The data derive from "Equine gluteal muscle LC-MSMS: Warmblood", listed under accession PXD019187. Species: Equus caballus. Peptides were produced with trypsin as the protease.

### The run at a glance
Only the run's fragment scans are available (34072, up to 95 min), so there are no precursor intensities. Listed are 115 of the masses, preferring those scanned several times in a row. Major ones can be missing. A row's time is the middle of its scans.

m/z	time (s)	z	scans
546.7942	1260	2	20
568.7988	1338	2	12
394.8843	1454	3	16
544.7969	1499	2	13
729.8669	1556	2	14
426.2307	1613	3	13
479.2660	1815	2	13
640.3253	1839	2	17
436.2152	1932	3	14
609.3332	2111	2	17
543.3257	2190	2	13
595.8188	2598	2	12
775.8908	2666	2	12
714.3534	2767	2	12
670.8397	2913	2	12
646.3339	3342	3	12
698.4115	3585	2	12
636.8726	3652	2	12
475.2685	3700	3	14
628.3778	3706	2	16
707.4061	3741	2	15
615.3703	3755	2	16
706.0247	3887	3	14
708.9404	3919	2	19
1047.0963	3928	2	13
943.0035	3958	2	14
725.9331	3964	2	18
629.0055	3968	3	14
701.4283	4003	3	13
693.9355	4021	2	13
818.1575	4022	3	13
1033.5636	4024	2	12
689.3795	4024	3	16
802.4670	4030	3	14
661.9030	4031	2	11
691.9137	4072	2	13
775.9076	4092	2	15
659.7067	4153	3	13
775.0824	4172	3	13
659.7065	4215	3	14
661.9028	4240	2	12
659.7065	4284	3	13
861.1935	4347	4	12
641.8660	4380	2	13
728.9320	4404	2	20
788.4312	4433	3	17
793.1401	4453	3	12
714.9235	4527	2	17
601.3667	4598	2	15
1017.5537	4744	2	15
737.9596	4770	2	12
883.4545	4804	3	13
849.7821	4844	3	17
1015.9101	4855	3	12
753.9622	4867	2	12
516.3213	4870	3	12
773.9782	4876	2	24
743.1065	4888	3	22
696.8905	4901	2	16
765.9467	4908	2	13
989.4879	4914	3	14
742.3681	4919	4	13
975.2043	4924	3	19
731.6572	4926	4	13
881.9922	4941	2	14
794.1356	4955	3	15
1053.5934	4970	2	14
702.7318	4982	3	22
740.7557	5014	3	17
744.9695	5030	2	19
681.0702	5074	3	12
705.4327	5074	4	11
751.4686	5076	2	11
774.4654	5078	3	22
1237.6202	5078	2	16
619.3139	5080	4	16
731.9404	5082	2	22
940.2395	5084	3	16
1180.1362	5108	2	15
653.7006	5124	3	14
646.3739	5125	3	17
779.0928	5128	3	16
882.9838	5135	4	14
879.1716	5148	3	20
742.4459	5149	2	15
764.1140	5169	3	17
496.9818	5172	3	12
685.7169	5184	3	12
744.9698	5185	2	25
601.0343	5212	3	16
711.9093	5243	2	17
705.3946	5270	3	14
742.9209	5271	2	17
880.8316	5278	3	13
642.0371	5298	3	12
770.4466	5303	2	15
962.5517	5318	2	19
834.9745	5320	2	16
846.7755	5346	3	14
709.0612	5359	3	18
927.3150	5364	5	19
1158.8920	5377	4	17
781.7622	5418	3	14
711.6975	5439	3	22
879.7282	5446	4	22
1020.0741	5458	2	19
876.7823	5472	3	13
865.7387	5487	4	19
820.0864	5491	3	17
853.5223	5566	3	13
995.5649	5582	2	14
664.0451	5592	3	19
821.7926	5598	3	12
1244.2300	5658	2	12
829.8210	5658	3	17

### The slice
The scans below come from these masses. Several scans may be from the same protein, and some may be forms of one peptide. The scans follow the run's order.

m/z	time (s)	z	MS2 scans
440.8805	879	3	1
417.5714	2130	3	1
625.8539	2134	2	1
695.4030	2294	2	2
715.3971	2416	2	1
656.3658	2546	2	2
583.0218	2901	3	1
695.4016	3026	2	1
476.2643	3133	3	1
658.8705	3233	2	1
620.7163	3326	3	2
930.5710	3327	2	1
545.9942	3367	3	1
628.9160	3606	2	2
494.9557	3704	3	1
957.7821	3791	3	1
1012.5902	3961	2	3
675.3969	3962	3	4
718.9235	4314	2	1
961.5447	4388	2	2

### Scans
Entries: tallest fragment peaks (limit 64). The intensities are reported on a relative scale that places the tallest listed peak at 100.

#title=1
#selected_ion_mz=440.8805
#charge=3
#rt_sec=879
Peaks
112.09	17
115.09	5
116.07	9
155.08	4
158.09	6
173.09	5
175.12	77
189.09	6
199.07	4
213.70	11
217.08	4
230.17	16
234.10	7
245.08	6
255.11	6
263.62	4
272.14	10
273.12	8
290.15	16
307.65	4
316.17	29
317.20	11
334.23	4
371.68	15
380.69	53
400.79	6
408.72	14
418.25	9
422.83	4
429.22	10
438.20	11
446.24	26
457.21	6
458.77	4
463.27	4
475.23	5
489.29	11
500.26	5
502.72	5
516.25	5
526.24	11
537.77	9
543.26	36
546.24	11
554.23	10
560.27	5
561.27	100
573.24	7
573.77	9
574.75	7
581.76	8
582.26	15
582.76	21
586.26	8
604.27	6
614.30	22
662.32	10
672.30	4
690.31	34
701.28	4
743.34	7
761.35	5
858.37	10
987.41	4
Annotation:
175.12	y1 +R
290.15	y2 +D
316.17	y5^2 +ANR
380.69	y6^2 +E
438.20	y7^2 +D
502.72	y8^2 +E
317.20	b1 +[TMT6plex]-S
446.24	b2 +E
561.27	b3 +D
690.31	b4 +E
761.35	b5 +A
516.25	b7^2 +NR
573.77	b8^2 +D
158.09	y1-NH3
272.14	y2-H2O
273.12	y2-NH3
429.22	y3-NH3
614.30	y5-NH3
307.65	y5-NH3^2
371.68	y6-H2O^2
987.41	y8-NH3
543.26	b3-H2O
672.30	b4-H2O
743.34	b5-H2O
858.37	b6-NH3
418.25	a2
662.32	a4
217.08	int ED-CO
245.08	int ED
457.21	int ANRD
112.09	imm R-NH3
230.17	tag ion
Best match: [TMT6plex]-SEDEANRDR
Posterior probability: 99%
Source protein: Heat shock-related 70 kDa protein 2 (HSPA2, A0A3Q2HZW1)

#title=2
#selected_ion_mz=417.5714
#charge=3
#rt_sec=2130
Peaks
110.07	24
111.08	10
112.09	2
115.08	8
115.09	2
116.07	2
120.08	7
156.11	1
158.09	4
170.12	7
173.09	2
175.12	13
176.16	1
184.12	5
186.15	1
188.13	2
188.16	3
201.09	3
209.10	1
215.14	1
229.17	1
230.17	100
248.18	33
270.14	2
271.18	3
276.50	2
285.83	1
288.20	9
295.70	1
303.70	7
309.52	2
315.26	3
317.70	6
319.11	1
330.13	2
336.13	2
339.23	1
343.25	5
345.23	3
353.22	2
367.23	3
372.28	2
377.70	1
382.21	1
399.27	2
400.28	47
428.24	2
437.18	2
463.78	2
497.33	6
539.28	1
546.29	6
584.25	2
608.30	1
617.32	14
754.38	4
Annotation:
175.12	y1 +R
288.20	y2 +L
546.29	y4 +EE
617.32	y5 +A
754.38	y6 +H
377.70	y6^2
343.25	b1 +[TMT6plex]-L
400.28	b2 +G
497.33	b3 +P
317.70	b4^2 +H
353.22	b5^2 +A
158.09	y1-NH3
271.18	y2-NH3
315.26	a1
372.28	a2
330.13	int AEE
110.07	imm H
112.09	imm R-NH3
230.17	tag ion
Best match: [TMT6plex]-LGPHAEELR
Posterior probability: 99%
Source protein: Apolipoprotein A-IV (APOA4, A0A5F5PEE6)

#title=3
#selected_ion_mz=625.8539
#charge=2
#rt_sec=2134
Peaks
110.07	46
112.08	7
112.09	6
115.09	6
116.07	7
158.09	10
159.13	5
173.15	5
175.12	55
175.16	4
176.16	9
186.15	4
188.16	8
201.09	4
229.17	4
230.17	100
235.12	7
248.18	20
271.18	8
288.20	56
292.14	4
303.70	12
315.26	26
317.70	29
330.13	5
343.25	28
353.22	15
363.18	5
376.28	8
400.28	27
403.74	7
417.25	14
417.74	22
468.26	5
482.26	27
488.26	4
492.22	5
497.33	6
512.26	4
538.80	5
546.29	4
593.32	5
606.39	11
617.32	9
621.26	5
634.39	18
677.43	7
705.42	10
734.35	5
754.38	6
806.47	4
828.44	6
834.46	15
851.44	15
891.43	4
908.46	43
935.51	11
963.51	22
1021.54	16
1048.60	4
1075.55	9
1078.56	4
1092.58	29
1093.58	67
Same neutral mass as scan 2, at another charge and at about the same time. The peaks in common include scan 2's b3, b4^2, b5^2, y1, y2, y4, y5 and y6.
Annotation:
175.12	y1 +R
288.20	y2 +L
417.25	y3 +E
546.29	y4 +E
617.32	y5 +A
754.38	y6 +H
851.44	y7 +P
908.46	y8 +G
343.25	b1 +[TMT6plex]-L
400.28	b2 +G
497.33	b3 +P
634.39	b4 +H
317.70	b4^2
705.42	b5 +A
353.22	b5^2
834.46	b6 +E
417.74	b6^2
963.51	b7 +E
482.26	b7^2
538.80	b8^2 +L
158.09	y1-NH3
271.18	y2-NH3
891.43	y8-NH3
315.26	a1
606.39	a4
677.43	a5
806.47	a6
935.51	a7
201.09	int AE
235.12	int PH
292.14	int GPH
330.13	int AEE
363.18	int GPHA
110.07	imm H
112.09	imm R-NH3
230.17	tag ion
Best match: [TMT6plex]-LGPHAEELR
Posterior probability: 99%
Source protein: Apolipoprotein A-IV (APOA4, A0A5F5PEE6)

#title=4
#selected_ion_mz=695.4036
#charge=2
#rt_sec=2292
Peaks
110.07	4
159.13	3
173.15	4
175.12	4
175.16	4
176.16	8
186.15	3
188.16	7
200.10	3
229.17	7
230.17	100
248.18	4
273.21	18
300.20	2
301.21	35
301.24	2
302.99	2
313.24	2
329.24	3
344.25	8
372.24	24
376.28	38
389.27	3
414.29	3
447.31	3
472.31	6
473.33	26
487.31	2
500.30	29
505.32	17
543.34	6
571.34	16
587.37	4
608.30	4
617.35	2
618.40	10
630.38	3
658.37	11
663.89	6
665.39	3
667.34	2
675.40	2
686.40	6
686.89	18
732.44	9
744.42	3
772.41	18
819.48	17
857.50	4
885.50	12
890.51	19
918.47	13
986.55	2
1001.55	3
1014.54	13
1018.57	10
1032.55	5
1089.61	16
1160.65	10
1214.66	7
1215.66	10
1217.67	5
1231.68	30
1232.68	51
Annotation:
376.28	y1 +K[TMT6plex]
505.32	y2 +E
618.40	y3 +L
732.44	y4 +N
819.48	y5 +S
890.51	y6 +A
1018.57	y7 +Q
1089.61	y8 +A
301.21	b1 +[TMT6plex]-A
372.24	b2 +A
500.30	b3 +Q
571.34	b4 +A
658.37	b5 +S
772.41	b6 +N
885.50	b7 +L
1014.54	b8 +E
487.31	y2-H2O
1001.55	y7-NH3
273.21	a1
344.25	a2
472.31	a3
543.34	a4
630.38	a5
744.42	a6
857.50	a7
986.55	a8
686.40	precursor-H2O^2
686.89	precursor-NH3^2
200.10	int AQ
230.17	tag ion
Best match: [TMT6plex]-AAQASNLEK[TMT6plex]
Posterior probability: 99%
Source protein: Transaldolase (TALDO1, F7BA40)

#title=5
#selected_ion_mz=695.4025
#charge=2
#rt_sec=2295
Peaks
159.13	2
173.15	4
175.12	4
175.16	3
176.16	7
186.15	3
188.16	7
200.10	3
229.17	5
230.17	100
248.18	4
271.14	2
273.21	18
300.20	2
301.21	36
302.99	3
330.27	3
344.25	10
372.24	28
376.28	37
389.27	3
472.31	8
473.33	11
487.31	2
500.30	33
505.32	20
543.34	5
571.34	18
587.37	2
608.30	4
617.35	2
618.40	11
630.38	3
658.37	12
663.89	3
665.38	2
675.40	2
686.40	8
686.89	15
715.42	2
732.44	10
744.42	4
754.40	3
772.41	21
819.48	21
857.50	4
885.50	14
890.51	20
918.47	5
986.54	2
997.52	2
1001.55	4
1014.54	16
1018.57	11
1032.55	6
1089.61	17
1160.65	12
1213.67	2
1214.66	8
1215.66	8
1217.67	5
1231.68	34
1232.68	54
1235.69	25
The same precursor as scan 4 and at about the same time. Recurring here: scan 4's y1, y2, y3, y4, y5, y6, y7 and y8.
Annotation:
376.28	y1 +K[TMT6plex]
505.32	y2 +E
618.40	y3 +L
732.44	y4 +N
819.48	y5 +S
890.51	y6 +A
1018.57	y7 +Q
1089.61	y8 +A
301.21	b1 +[TMT6plex]-A
372.24	b2 +A
500.30	b3 +Q
571.34	b4 +A
658.37	b5 +S
772.41	b6 +N
885.50	b7 +L
1014.54	b8 +E
487.31	y2-H2O
715.42	y4-NH3
1001.55	y7-NH3
754.40	b6-H2O
997.52	b8-NH3
273.21	a1
344.25	a2
472.31	a3
543.34	a4
630.38	a5
744.42	a6
857.50	a7
986.54	a8
686.40	precursor-H2O^2
686.89	precursor-NH3^2
200.10	int AQ
271.14	int AQA
230.17	tag ion
Best match: [TMT6plex]-AAQASNLEK[TMT6plex]
Posterior probability: 99%
Source protein: Transaldolase (TALDO1, F7BA40)

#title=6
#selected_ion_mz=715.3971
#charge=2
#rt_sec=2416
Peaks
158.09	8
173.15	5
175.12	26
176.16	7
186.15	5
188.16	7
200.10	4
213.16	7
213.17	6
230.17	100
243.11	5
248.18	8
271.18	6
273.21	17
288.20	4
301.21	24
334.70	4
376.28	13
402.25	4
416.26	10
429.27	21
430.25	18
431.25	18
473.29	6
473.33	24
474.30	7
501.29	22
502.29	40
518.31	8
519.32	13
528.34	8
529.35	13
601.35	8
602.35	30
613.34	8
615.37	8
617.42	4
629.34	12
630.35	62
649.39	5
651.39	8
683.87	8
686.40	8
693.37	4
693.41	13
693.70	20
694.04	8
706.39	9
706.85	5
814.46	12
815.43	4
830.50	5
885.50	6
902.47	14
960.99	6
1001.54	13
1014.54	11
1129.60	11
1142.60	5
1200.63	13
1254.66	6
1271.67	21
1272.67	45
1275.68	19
Annotation:
175.12	y1 +R
288.20	y2 +L
416.26	y3 +Q
815.43	y7
902.47	y8 +S
1001.54	y9 +V
1129.60	y10 +Q
301.21	b1 +[TMT6plex]-A
429.27	b2 +Q
528.34	b3 +V
615.37	b4 +S
686.40	b5 +A
814.46	b6 +Q
885.50	b7 +A
1014.54	b8 +E
1142.60	b9 +Q
158.09	y1-NH3
271.18	y2-NH3
273.21	a1
706.39	precursor-H2O^2
230.17	tag ion
Best match: [TMT6plex]-AQVSAQAEQLR
Posterior probability: 99%
Source protein: Apolipoprotein A-IV (APOA4, A0A5F5PEE6)

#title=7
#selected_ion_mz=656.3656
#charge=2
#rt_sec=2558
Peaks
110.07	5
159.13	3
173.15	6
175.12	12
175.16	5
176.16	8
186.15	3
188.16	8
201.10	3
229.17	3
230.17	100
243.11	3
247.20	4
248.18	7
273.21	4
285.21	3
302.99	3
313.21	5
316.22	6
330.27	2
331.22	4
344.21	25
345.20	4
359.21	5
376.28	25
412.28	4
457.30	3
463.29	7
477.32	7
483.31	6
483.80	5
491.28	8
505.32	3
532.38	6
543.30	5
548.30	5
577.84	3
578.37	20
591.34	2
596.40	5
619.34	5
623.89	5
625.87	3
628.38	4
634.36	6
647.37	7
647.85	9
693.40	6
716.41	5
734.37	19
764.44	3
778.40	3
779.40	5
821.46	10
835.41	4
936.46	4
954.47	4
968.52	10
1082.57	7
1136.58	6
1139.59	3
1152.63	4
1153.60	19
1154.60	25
Annotation:
376.28	y1 +K[TMT6plex]
477.32	y2 +T
578.37	y3 +T
693.40	y4 +D
764.44	y5 +A
821.46	y6 +G
968.52	y7 +F
344.21	b1 +[TMT6plex]-N
491.28	b2 +F
548.30	b3 +G
619.34	b4 +A
734.37	b5 +D
835.41	b6 +T
936.46	b7 +T
316.22	a1
463.29	a2
591.34	a4
647.85	precursor-NH3^2
230.17	tag ion
Best match: [TMT6plex]-NFGADTTK[TMT6plex]
Posterior probability: 99%
Source protein: PITH domain containing 1 (PITHD1, F6SZD6)

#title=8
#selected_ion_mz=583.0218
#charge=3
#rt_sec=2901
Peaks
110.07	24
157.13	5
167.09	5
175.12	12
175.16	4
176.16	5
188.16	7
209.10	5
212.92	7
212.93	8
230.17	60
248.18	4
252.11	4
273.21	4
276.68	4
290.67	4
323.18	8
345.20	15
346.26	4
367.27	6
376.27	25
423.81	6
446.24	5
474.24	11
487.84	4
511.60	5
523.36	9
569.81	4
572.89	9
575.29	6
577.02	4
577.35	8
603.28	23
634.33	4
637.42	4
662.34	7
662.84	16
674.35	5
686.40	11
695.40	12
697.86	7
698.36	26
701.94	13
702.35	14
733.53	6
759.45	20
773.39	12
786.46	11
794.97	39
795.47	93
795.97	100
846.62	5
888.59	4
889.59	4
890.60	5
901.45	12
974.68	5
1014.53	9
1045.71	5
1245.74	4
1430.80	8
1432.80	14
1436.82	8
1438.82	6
Annotation:
376.27	y1 +K[TMT6plex]
733.53	y2 +K[TMT6plex]
367.27	y2^2
846.62	y3 +L
423.81	y3^2
974.68	y4 +Q
487.84	y4^2
1045.71	y5 +A
523.36	y5^2
572.89	y6^2 +V
637.42	y7^2 +E
701.94	y8^2 +E
345.20	b1 +[TMT6plex]-D
474.24	b2 +E
603.28	b3 +E
702.35	b4 +V
773.39	b5 +A
901.45	b6 +Q
1014.53	b7 +L
686.40	b8^2 +K[TMT6plex]
446.24	a2
575.29	a3
674.35	a4
577.02	precursor-H2O^3
577.35	precursor-NH3^3
230.17	tag ion
Best match: [TMT6plex]-DEEVAQLK[TMT6plex]K[TMT6plex]
Posterior probability: 99%
Source protein: L-lactate dehydrogenase (LDHB, A0A3Q2LJK9)

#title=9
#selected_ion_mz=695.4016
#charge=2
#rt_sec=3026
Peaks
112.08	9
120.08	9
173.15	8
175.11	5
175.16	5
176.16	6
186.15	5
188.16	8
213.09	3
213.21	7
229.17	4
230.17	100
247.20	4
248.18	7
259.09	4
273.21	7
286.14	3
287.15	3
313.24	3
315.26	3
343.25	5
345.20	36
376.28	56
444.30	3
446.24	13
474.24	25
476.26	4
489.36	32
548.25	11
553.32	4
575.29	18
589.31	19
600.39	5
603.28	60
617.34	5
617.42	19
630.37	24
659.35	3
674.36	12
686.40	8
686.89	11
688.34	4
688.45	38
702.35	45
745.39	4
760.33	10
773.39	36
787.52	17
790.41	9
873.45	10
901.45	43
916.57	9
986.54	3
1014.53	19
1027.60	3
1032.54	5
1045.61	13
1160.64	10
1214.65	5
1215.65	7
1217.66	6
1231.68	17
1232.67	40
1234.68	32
Relative to scan 8, this peptide measures about 357.25 Da lighter. Shared peaks include scan 8's b1, b2, b3, b4, b5, b6, b7 and y1. Shifted by that mass: that scan's y3 to 489.36 (y2 here), y4 to 617.42 (y3 here), y5 to 688.45 (y4 here).
Annotation:
376.28	y1 +K[TMT6plex]
489.36	y2 +L
617.42	y3 +Q
688.45	y4 +A
787.52	y5 +V
916.57	y6 +E
1045.61	y7 +E
345.20	b1 +[TMT6plex]-D
474.24	b2 +E
603.28	b3 +E
702.35	b4 +V
773.39	b5 +A
901.45	b6 +Q
1014.53	b7 +L
600.39	y3-NH3
1027.60	y7-H2O
446.24	a2
575.29	a3
674.36	a4
745.39	a5
873.45	a6
986.54	a7
686.40	precursor-H2O^2
686.89	precursor-NH3^2
259.09	int EE
230.17	tag ion
Best match: [TMT6plex]-DEEVAQLK[TMT6plex]
Posterior probability: 99%
Source protein: L-lactate dehydrogenase (LDHB, A0A3Q2LJK9)

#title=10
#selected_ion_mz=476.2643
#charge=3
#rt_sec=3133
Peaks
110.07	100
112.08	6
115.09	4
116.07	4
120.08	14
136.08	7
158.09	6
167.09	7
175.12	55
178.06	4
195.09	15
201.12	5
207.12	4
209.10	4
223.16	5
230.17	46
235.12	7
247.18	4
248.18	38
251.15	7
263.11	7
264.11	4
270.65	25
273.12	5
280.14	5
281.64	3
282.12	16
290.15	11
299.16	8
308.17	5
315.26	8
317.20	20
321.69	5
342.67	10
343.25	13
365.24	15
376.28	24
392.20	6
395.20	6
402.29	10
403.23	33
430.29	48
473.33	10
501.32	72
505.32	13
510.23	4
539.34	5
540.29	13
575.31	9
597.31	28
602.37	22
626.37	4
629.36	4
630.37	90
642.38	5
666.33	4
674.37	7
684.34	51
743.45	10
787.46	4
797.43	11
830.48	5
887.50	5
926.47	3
Annotation:
175.12	y1 +R
290.15	y2 +D
403.23	y3 +L
540.29	y4 +H
270.65	y4^2
597.31	y5 +G
299.16	y5^2
684.34	y6 +S
342.67	y6^2
797.43	y7 +L
926.47	y8 +E
317.20	b1 +[TMT6plex]-S
430.29	b2 +L
501.32	b3 +A
630.37	b4 +E
743.45	b5 +L
830.48	b6 +S
887.50	b7 +G
158.09	y1-NH3
273.12	y2-NH3
666.33	y6-H2O
402.29	a2
473.33	a3
602.37	a4
167.09	int GH-CO
195.09	int GH
201.12	int LS
223.16	int HL-CO
251.15	int HL
264.11	int SGH-H2O
282.12	int SGH
308.17	int GHL
395.20	int LSGH
110.07	imm H
230.17	tag ion
Best match: [TMT6plex]-SLAELSGHLDR
Posterior probability: 99%
Source protein: Apolipoprotein A-IV (APOA4, A0A5F5PEE6)

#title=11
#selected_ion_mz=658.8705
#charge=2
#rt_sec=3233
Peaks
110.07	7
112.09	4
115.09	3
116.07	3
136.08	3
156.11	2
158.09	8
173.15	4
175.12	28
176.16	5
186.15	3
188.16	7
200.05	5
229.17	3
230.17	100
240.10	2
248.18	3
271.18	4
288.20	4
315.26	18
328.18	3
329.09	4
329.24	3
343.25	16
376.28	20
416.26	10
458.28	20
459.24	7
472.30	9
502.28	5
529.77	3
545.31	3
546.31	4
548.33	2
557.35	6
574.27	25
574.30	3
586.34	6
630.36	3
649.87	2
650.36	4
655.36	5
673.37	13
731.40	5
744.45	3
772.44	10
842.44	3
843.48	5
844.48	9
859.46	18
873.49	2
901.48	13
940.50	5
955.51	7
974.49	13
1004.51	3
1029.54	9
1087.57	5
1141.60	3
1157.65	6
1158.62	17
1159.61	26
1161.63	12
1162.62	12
Annotation:
175.12	y1 +R
288.20	y2 +L
416.26	y3 +Q
545.31	y4 +E
731.40	y6 +SV
859.46	y7 +Q
974.49	y8 +D
343.25	b1 +[TMT6plex]-I
458.28	b2 +D
586.34	b3 +Q
673.37	b4 +S
772.44	b5 +V
901.48	b6 +E
1029.54	b7 +Q
158.09	y1-NH3
271.18	y2-NH3
842.44	y7-NH3
655.36	b4-H2O
315.26	a1
744.45	a5
873.49	a6
649.87	precursor-H2O^2
650.36	precursor-NH3^2
112.09	imm R-NH3
230.17	tag ion
Best match: [TMT6plex]-IDQSVEQLR
Posterior probability: 99%
Source protein: Apolipoprotein A-IV (APOA4, A0A5F5PEE6)

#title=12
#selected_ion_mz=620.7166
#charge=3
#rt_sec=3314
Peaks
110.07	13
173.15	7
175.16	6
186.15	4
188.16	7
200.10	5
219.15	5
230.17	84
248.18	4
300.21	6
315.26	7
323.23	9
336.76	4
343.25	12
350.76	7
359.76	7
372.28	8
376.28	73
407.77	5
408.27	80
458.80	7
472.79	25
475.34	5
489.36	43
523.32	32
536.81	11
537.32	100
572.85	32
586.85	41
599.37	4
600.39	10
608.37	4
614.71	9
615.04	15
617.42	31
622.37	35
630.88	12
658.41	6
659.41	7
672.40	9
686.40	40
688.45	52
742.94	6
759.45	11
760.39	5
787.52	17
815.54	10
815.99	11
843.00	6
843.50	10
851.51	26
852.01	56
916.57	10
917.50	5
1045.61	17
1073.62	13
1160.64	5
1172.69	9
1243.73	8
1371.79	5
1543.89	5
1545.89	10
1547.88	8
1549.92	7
Against scan 9, the neutral mass is about 470.34 Da heavier. The peaks in common include that scan's y1, y2, y3, y4, y5, y6 and y7. Shifted by that mass: scan 9's b1 to 815.54 (b3 here), b3 to 1073.62 (b5 here), b4 to 1172.69 (b6 here), b5 to 1243.73 (b7 here), b6 to 1371.79 (b8 here).
Annotation:
376.28	y1 +K[TMT6plex]
489.36	y2 +L
617.42	y3 +Q
688.45	y4 +A
787.52	y5 +V
916.57	y6 +E
1045.61	y7 +E
1160.64	y8 +D
759.45	y9^2 +K[TMT6plex]
343.25	b1 +[TMT6plex]-L
350.76	b2^2 +K[TMT6plex]
815.54	b3 +D
408.27	b3^2
472.79	b4^2 +E
1073.62	b5 +E
537.32	b5^2
1172.69	b6 +V
586.85	b6^2
1243.73	b7 +A
622.37	b7^2
1371.79	b8 +Q
686.40	b8^2
742.94	b9^2 +L
600.39	y3-NH3
315.26	a1
614.71	precursor-H2O^3
615.04	precursor-NH3^3
200.10	int AQ
230.17	tag ion
Best match: [TMT6plex]-LK[TMT6plex]DEEVAQLK[TMT6plex]
Posterior probability: 99%
Source protein: L-lactate dehydrogenase (LDHB, A0A3Q2LJK9)

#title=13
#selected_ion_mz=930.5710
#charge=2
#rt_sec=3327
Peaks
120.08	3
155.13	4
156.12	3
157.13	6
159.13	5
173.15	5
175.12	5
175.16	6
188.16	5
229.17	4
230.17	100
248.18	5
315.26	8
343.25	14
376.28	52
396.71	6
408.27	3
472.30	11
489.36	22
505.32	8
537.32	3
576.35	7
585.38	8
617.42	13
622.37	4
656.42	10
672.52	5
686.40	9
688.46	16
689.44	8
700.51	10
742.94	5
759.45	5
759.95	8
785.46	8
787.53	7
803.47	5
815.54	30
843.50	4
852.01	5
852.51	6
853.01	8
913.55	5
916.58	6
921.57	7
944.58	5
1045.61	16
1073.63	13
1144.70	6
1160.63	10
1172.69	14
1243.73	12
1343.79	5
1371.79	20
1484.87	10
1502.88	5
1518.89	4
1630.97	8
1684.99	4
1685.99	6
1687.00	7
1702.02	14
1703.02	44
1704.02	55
Same neutral mass as scan 12, in a different charge state and at about the same time. The peaks in common include scan 12's y1, y2, y3, y4, y5, y7, y8 and y9^2.
Annotation:
376.28	y1 +K[TMT6plex]
489.36	y2 +L
617.42	y3 +Q
688.46	y4 +A
787.53	y5 +V
1045.61	y7 +EE
1160.63	y8 +D
759.45	y9^2 +K[TMT6plex]
343.25	b1 +[TMT6plex]-L
700.51	b2 +K[TMT6plex]
815.54	b3 +D
944.58	b4 +E
1073.63	b5 +E
537.32	b5^2
1172.69	b6 +V
1243.73	b7 +A
622.37	b7^2
1371.79	b8 +Q
686.40	b8^2
1484.87	b9 +L
742.94	b9^2
315.26	a1
672.52	a2
1144.70	a6
1343.79	a8
921.57	precursor-H2O^2
230.17	tag ion
759.95	y9^2+i
Best match: [TMT6plex]-LK[TMT6plex]DEEVAQLK[TMT6plex]
Posterior probability: 99%
Source protein: L-lactate dehydrogenase (LDHB, A0A3Q2LJK9)

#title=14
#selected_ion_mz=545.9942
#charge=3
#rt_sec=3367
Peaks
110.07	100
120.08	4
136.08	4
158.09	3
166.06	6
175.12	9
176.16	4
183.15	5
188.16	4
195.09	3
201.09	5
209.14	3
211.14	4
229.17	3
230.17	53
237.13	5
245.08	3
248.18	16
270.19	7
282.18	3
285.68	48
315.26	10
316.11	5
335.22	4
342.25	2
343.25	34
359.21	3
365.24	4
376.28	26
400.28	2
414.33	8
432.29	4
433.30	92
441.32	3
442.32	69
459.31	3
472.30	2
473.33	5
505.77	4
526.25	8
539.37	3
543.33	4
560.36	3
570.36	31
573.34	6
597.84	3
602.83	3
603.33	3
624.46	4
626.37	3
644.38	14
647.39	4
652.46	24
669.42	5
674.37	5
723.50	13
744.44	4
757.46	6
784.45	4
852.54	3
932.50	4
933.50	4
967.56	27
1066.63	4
Annotation:
376.28	y1 +K[TMT6plex]
433.30	y2 +G
570.36	y3 +H
285.68	y3^2
669.42	y4 +V
335.22	y4^2
784.45	y5 +D
597.84	y9^2
343.25	b1 +[TMT6plex]-L
442.32	b2 +V
539.37	b3 +P
652.46	b4 +L
723.50	b5 +A
852.54	b6 +E
967.56	b7 +D
1066.63	b8 +V
315.26	a1
414.33	a2
624.46	a4
183.15	int PL-CO
195.09	int HG
201.09	int AE
209.14	int VH-CO
211.14	int PL
237.13	int VH
245.08	int ED
282.18	int PLA
316.11	int AED
526.25	int PLAED
110.07	imm H
230.17	tag ion
Best match: [TMT6plex]-LVPLAEDVHGK[TMT6plex]
Posterior probability: 99%
Source protein: Apolipoprotein A-IV (APOA4, A0A5F5PEE6)

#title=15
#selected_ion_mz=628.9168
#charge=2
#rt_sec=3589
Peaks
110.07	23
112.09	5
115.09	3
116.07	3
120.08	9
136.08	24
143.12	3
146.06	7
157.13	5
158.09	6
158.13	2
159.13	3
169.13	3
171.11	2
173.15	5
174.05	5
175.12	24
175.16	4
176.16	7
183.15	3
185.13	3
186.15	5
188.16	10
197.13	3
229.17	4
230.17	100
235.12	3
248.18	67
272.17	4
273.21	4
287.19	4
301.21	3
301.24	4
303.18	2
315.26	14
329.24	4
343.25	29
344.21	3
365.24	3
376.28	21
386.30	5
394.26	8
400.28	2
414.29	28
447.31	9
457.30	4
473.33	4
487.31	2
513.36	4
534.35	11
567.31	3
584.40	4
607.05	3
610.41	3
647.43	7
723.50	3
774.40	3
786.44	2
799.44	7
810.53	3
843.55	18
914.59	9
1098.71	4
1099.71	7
Annotation:
376.28	y1 +K[TMT6plex]
447.31	y2 +A
534.35	y3 +S
647.43	y4 +L
843.55	y6 +PV
914.59	y7 +A
343.25	b1 +[TMT6plex]-L
414.29	b2 +A
610.41	b4 +PV
723.50	b5 +L
810.53	b6 +S
365.24	y5-NH3^2
315.26	a1
386.30	a2
230.17	tag ion
Best match: [TMT6plex]-LAPVLSAK[TMT6plex]
Posterior probability: 99%
Source protein: Transaldolase (TALDO1, F7BA40)

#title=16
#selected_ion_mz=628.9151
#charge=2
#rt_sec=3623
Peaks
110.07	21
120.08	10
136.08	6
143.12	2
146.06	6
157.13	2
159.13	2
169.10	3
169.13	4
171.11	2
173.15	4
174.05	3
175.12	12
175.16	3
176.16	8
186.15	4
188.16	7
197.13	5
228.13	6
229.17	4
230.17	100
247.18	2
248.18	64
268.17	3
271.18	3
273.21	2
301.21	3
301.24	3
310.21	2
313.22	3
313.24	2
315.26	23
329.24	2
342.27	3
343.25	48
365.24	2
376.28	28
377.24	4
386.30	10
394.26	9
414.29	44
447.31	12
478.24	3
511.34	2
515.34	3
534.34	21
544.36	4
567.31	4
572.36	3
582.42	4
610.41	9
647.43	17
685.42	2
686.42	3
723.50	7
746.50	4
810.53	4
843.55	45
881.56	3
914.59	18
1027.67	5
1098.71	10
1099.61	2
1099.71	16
The same precursor as scan 15. Recurring here: scan 15's b5, b6, y1, y2, y3, y4, y6 and y7.
Annotation:
376.28	y1 +K[TMT6plex]
447.31	y2 +A
534.34	y3 +S
647.43	y4 +L
746.50	y5 +V
843.55	y6 +P
914.59	y7 +A
343.25	b1 +[TMT6plex]-L
414.29	b2 +A
511.34	b3 +P
610.41	b4 +V
723.50	b5 +L
810.53	b6 +S
881.56	b7 +A
365.24	y5-NH3^2
315.26	a1
386.30	a2
582.42	a4
169.10	int AP
169.13	int PV-CO
197.13	int PV
268.17	int APV
310.21	int PVL
230.17	tag ion
Best match: [TMT6plex]-LAPVLSAK[TMT6plex]
Posterior probability: 99%
Source protein: Transaldolase (TALDO1, F7BA40)

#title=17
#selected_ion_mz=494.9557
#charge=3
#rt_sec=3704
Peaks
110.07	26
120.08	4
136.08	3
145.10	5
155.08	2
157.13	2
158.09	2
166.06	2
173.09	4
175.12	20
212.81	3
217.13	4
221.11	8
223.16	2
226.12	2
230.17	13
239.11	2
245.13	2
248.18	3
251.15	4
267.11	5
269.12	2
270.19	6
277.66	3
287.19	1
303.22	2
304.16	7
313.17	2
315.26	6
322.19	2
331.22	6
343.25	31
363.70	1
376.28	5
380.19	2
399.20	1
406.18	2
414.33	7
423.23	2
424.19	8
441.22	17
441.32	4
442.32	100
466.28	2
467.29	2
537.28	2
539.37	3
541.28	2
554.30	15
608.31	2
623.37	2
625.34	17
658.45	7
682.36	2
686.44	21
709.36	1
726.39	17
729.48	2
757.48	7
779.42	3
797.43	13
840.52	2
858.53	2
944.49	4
Annotation:
175.12	y1 +R
304.16	y2 +E
441.22	y3 +H
221.11	y3^2
554.30	y4 +L
277.66	y4^2
625.34	y5 +A
313.17	y5^2
726.39	y6 +T
363.70	y6^2
797.43	y7 +A
944.49	y8 +F
343.25	b1 +[TMT6plex]-L
442.32	b2 +V
539.37	b3 +P
686.44	b4 +F
757.48	b5 +A
858.53	b6 +T
158.09	y1-NH3
424.19	y3-NH3
537.28	y4-NH3
608.31	y5-NH3
709.36	y6-NH3
779.42	y7-H2O
840.52	b6-H2O
315.26	a1
414.33	a2
658.45	a4
729.48	a5
145.10	int AT-CO
155.08	int AT-H2O
173.09	int AT
217.13	int PF-CO
223.16	int LH-CO
239.11	int HE-CO
245.13	int PF
251.15	int LH
267.11	int HE
322.19	int ALH
380.19	int LHE
423.23	int TALH
110.07	imm H
120.08	imm F
230.17	tag ion
Best match: [TMT6plex]-LVPFATALHER
Posterior probability: 99%
Source protein: Apolipoprotein A-IV (APOA4, A0A5F5PEE6)

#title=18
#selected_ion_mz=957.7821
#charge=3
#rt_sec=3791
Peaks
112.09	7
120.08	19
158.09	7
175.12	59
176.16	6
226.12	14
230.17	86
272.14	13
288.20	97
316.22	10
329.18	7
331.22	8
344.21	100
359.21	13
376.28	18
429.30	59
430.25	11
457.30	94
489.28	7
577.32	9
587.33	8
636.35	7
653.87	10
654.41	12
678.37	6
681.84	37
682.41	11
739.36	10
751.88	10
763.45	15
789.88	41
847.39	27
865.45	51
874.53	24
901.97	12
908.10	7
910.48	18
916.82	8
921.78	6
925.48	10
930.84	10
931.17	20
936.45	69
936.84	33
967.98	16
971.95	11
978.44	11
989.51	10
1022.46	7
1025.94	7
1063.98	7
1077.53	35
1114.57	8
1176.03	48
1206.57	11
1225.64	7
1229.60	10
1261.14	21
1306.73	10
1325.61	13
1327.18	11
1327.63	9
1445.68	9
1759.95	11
Annotation:
175.12	y1 +R
489.28	y4 +SLN
636.35	y5 +F
865.45	y7 +QT
1077.53	y9 +PD
1206.57	y10 +E
681.84	y11^2 +R
739.36	y12^2 +D
789.88	y13^2 +T
847.39	y14^2 +D
978.44	y16^2 +FD
344.21	b1 +[TMT6plex]-N
457.30	b2 +I
682.41	b4 +PQ
158.09	y1-NH3
272.14	y2-NH3
1114.57	b8-CH4SO
1229.60	b9-CH4SO
1445.68	b11-CH4SO
316.22	a1
429.30	a2
654.41	a4
936.45	precursor-CH4SO^3
226.12	int PQ
112.09	imm R-NH3
120.08	imm F
230.17	tag ion
Best match: [TMT6plex]-NIPQM[Oxidation]SFDDTDREPDQTFSLNR
Posterior probability: 99%
Source protein: PITH domain containing 1 (PITHD1, F6SZD6)

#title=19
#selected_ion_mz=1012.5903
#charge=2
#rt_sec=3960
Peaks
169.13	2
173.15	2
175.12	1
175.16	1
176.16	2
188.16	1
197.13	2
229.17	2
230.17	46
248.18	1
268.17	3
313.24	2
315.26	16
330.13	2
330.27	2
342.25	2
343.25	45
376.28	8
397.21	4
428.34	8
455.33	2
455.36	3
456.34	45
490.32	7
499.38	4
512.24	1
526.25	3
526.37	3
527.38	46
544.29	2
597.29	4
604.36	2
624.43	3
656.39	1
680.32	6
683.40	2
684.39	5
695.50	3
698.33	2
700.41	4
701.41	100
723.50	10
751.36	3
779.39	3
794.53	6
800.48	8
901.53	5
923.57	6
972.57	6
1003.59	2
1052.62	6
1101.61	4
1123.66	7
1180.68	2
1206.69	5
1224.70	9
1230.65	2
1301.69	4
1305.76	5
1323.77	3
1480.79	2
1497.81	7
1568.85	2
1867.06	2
Annotation:
376.28	y1 +K[TMT6plex]
490.32	y2 +N
604.36	y3 +N
701.41	y4 +P
800.48	y5 +V
901.53	y6 +T
972.57	y7 +A
1101.61	y8 +E
1230.65	y9 +E
1301.69	y10 +A
1497.81	y12 +PV
1568.85	y13 +A
343.25	b1 +[TMT6plex]-L
456.34	b2 +I
527.38	b3 +A
624.43	b4 +P
723.50	b5 +V
794.53	b6 +A
923.57	b7 +E
1052.62	b8 +E
1123.66	b9 +A
1224.70	b10 +T
1323.77	b11 +V
683.40	y4-H2O
684.39	y4-NH3
1480.79	y12-NH3
1206.69	b10-H2O
1305.76	b11-H2O
315.26	a1
428.34	a2
499.38	a3
695.50	a5
1003.59	precursor-H2O^2
169.13	int PV-CO
197.13	int PV
268.17	int APV
330.13	int AEE
397.21	int PVAE
526.25	int PVAEE
597.29	int PVAEEA
230.17	tag ion
Best match: [TMT6plex]-LIAPVAEEATVPNNK[TMT6plex]
Posterior probability: 99%
Source protein: L-lactate dehydrogenase (LDHB, A0A3Q2LJK9)

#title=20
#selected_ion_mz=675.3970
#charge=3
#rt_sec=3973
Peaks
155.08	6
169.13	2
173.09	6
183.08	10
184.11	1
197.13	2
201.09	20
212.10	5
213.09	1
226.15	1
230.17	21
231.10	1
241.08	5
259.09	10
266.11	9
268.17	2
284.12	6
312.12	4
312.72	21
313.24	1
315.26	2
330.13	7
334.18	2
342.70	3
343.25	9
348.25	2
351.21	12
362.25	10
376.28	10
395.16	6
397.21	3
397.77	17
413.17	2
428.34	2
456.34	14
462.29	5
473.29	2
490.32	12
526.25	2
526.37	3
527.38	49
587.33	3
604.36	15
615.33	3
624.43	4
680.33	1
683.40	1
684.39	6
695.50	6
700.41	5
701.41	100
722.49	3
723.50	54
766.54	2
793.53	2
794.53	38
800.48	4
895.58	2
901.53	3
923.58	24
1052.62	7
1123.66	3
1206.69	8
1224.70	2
The same neutral mass as scan 19, at another charge and at about the same time. Shared peaks include that scan's b9, b10, y1, y2, y3, y4, y5 and y6.
Annotation:
376.28	y1 +K[TMT6plex]
490.32	y2 +N
604.36	y3 +N
701.41	y4 +P
351.21	y4^2
800.48	y5 +V
901.53	y6 +T
343.25	b1 +[TMT6plex]-L
456.34	b2 +I
527.38	b3 +A
624.43	b4 +P
723.50	b5 +V
794.53	b6 +A
923.58	b7 +E
1052.62	b8 +E
1123.66	b9 +A
1224.70	b10 +T
473.29	y2-NH3
587.33	y3-NH3
683.40	y4-H2O
684.39	y4-NH3
342.70	y4-NH3^2
1206.69	b10-H2O
315.26	a1
428.34	a2
695.50	a5
766.54	a6
895.58	a7
155.08	int AT-H2O
169.13	int PV-CO
173.09	int AT
183.08	int AE-H2O
184.11	int PN-CO
197.13	int PV
201.09	int AE
212.10	int PN
231.10	int EE-CO
241.08	int EE-H2O
259.09	int EE
268.17	int APV
312.12	int AEE-H2O
330.13	int AEE
397.21	int PVAE
526.25	int PVAEE
230.17	tag ion
Best match: [TMT6plex]-LIAPVAEEATVPNNK[TMT6plex]
Posterior probability: 99%
Source protein: L-lactate dehydrogenase (LDHB, A0A3Q2LJK9)

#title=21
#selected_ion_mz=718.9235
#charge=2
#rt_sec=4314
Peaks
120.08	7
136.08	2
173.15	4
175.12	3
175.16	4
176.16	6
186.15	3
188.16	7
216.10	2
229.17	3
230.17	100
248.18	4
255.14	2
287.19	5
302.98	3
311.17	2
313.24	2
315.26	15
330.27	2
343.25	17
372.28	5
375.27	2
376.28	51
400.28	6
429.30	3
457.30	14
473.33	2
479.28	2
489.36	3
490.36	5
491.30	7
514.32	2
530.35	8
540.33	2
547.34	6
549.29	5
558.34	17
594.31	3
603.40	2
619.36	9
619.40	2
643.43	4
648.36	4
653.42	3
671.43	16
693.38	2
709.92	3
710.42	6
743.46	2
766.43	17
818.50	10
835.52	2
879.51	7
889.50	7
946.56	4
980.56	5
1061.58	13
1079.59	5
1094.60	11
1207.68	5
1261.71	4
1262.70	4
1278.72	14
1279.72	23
Annotation:
376.28	y1 +K[TMT6plex]
491.30	y2 +D
619.36	y3 +Q
766.43	y4 +F
879.51	y5 +L
980.56	y6 +T
1094.60	y7 +N
343.25	b1 +[TMT6plex]-L
457.30	b2 +N
558.34	b3 +T
671.43	b4 +L
818.50	b5 +F
946.56	b6 +Q
1061.58	b7 +D
540.33	b3-H2O
653.42	b4-H2O
315.26	a1
429.30	a2
530.35	a3
643.43	a4
709.92	precursor-H2O^2
710.42	precursor-NH3^2
216.10	int NT
120.08	imm F
230.17	tag ion
Best match: [TMT6plex]-LNTLFQDK[TMT6plex]
Posterior probability: 99%
Source protein: Apolipoprotein A-IV (APOA4, A0A5F5PEE6)

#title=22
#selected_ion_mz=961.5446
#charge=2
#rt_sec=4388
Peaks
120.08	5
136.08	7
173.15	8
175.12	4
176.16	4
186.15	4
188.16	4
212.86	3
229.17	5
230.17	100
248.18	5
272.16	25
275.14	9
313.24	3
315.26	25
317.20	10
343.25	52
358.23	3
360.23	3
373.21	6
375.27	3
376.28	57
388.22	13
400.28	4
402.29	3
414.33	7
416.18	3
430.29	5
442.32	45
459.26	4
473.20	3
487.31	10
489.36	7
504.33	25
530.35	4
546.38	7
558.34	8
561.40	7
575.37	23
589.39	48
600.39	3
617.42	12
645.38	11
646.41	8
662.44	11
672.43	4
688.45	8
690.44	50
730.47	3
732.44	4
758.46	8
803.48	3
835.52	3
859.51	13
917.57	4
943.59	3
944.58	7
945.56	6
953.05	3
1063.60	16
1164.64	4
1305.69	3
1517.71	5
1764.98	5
Annotation:
376.28	y1 +K[TMT6plex]
489.36	y2 +L
617.42	y3 +Q
732.44	y4 +D
803.48	y5 +A
1063.60	y7 +PY
1164.64	y8 +T
317.20	b1 +[TMT6plex]-S
430.29	b2 +L
487.31	b3 +G
558.34	b4 +A
645.38	b5 +S
758.46	b6 +L
859.51	b7 +T
1305.69	b11
600.39	y3-NH3
402.29	a2
530.35	a4
730.47	a6
953.05	precursor-NH3^2
272.16	int ASL
373.21	int ASLT
136.08	imm Y
230.17	tag ion
Best match: [TMT6plex]-SLGASLTPYADQLK[TMT6plex]
Posterior probability: 99%
Source protein: Apolipoprotein A-IV (APOA4, A0A5F5PEE6)

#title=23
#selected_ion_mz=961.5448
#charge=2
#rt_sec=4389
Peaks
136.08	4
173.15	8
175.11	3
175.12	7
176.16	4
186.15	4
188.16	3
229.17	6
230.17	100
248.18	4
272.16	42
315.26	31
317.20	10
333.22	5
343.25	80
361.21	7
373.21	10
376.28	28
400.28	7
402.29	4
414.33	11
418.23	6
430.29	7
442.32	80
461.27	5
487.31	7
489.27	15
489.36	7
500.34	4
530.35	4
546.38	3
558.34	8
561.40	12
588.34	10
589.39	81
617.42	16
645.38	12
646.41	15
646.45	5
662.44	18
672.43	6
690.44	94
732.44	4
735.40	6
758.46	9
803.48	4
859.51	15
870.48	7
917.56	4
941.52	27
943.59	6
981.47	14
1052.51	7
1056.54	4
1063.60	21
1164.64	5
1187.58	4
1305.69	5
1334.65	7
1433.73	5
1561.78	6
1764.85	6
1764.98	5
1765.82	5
Same precursor as scan 22 and at about the same time. The peaks in common include that scan's b11, y1, y2, y3, y4, y5, y7 and y8.
Annotation:
376.28	y1 +K[TMT6plex]
489.36	y2 +L
617.42	y3 +Q
732.44	y4 +D
803.48	y5 +A
1063.60	y7 +PY
1164.64	y8 +T
317.20	b1 +[TMT6plex]-S
430.29	b2 +L
487.31	b3 +G
558.34	b4 +A
645.38	b5 +S
758.46	b6 +L
859.51	b7 +T
1305.69	b11
402.29	a2
530.35	a4
136.08	imm Y
230.17	tag ion
Best match: [TMT6plex]-SLGASLTPYADQLK[TMT6plex]
Posterior probability: 99%
Source protein: Apolipoprotein A-IV (APOA4, A0A5F5PEE6)

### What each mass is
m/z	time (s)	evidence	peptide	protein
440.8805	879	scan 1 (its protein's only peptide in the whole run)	[TMT6plex]-SEDEANRDR	HSPA2 (rests on one peptide)
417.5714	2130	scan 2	[TMT6plex]-LGPHAEELR	APOA4
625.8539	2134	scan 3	[TMT6plex]-LGPHAEELR	APOA4
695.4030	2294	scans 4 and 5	[TMT6plex]-AAQASNLEK[TMT6plex]	TALDO1
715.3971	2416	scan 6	[TMT6plex]-AQVSAQAEQLR	APOA4
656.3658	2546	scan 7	[TMT6plex]-NFGADTTK[TMT6plex]	PITHD1
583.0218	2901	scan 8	[TMT6plex]-DEEVAQLK[TMT6plex]K[TMT6plex]	LDHB
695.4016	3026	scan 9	[TMT6plex]-DEEVAQLK[TMT6plex]	LDHB
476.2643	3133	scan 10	[TMT6plex]-SLAELSGHLDR	APOA4
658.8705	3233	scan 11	[TMT6plex]-IDQSVEQLR	APOA4
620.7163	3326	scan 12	[TMT6plex]-LK[TMT6plex]DEEVAQLK[TMT6plex]	LDHB
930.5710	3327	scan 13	[TMT6plex]-LK[TMT6plex]DEEVAQLK[TMT6plex]	LDHB
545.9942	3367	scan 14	[TMT6plex]-LVPLAEDVHGK[TMT6plex]	APOA4
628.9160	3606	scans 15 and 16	[TMT6plex]-LAPVLSAK[TMT6plex]	TALDO1
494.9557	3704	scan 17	[TMT6plex]-LVPFATALHER	APOA4
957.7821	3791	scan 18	[TMT6plex]-NIPQM[Oxidation]SFDDTDREPDQTFSLNR	PITHD1
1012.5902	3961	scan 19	[TMT6plex]-LIAPVAEEATVPNNK[TMT6plex]	LDHB
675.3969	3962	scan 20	[TMT6plex]-LIAPVAEEATVPNNK[TMT6plex]	LDHB
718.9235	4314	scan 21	[TMT6plex]-LNTLFQDK[TMT6plex]	APOA4
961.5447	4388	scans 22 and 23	[TMT6plex]-SLGASLTPYADQLK[TMT6plex]	APOA4

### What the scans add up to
- Scans 2, 3, 6, 10, 11, 14, 17, 21, 22 and 23: 8 peptides of Apolipoprotein A-IV (APOA4, A0A5F5PEE6). These scans cover residues 58-65, 80-90, 135-154, 174-187, 212-220, 267-277 and 288-298 of its 381 residues.
- Scans 4, 5, 15 and 16: 2 peptides of Transaldolase (TALDO1, F7BA40). These scans cover residues 242-258 of its 309 residues.
- Scans 7 and 18: 2 peptides of PITH domain containing 1 (PITHD1, F6SZD6). These scans cover residues 93-114 and 142-149 of its 194 residues.
- Scans 8, 9, 12, 13, 19 and 20: 4 peptides of L-lactate dehydrogenase (LDHB, A0A3Q2LJK9). These scans cover residues 65-79 and 365-375 of its 390 residues.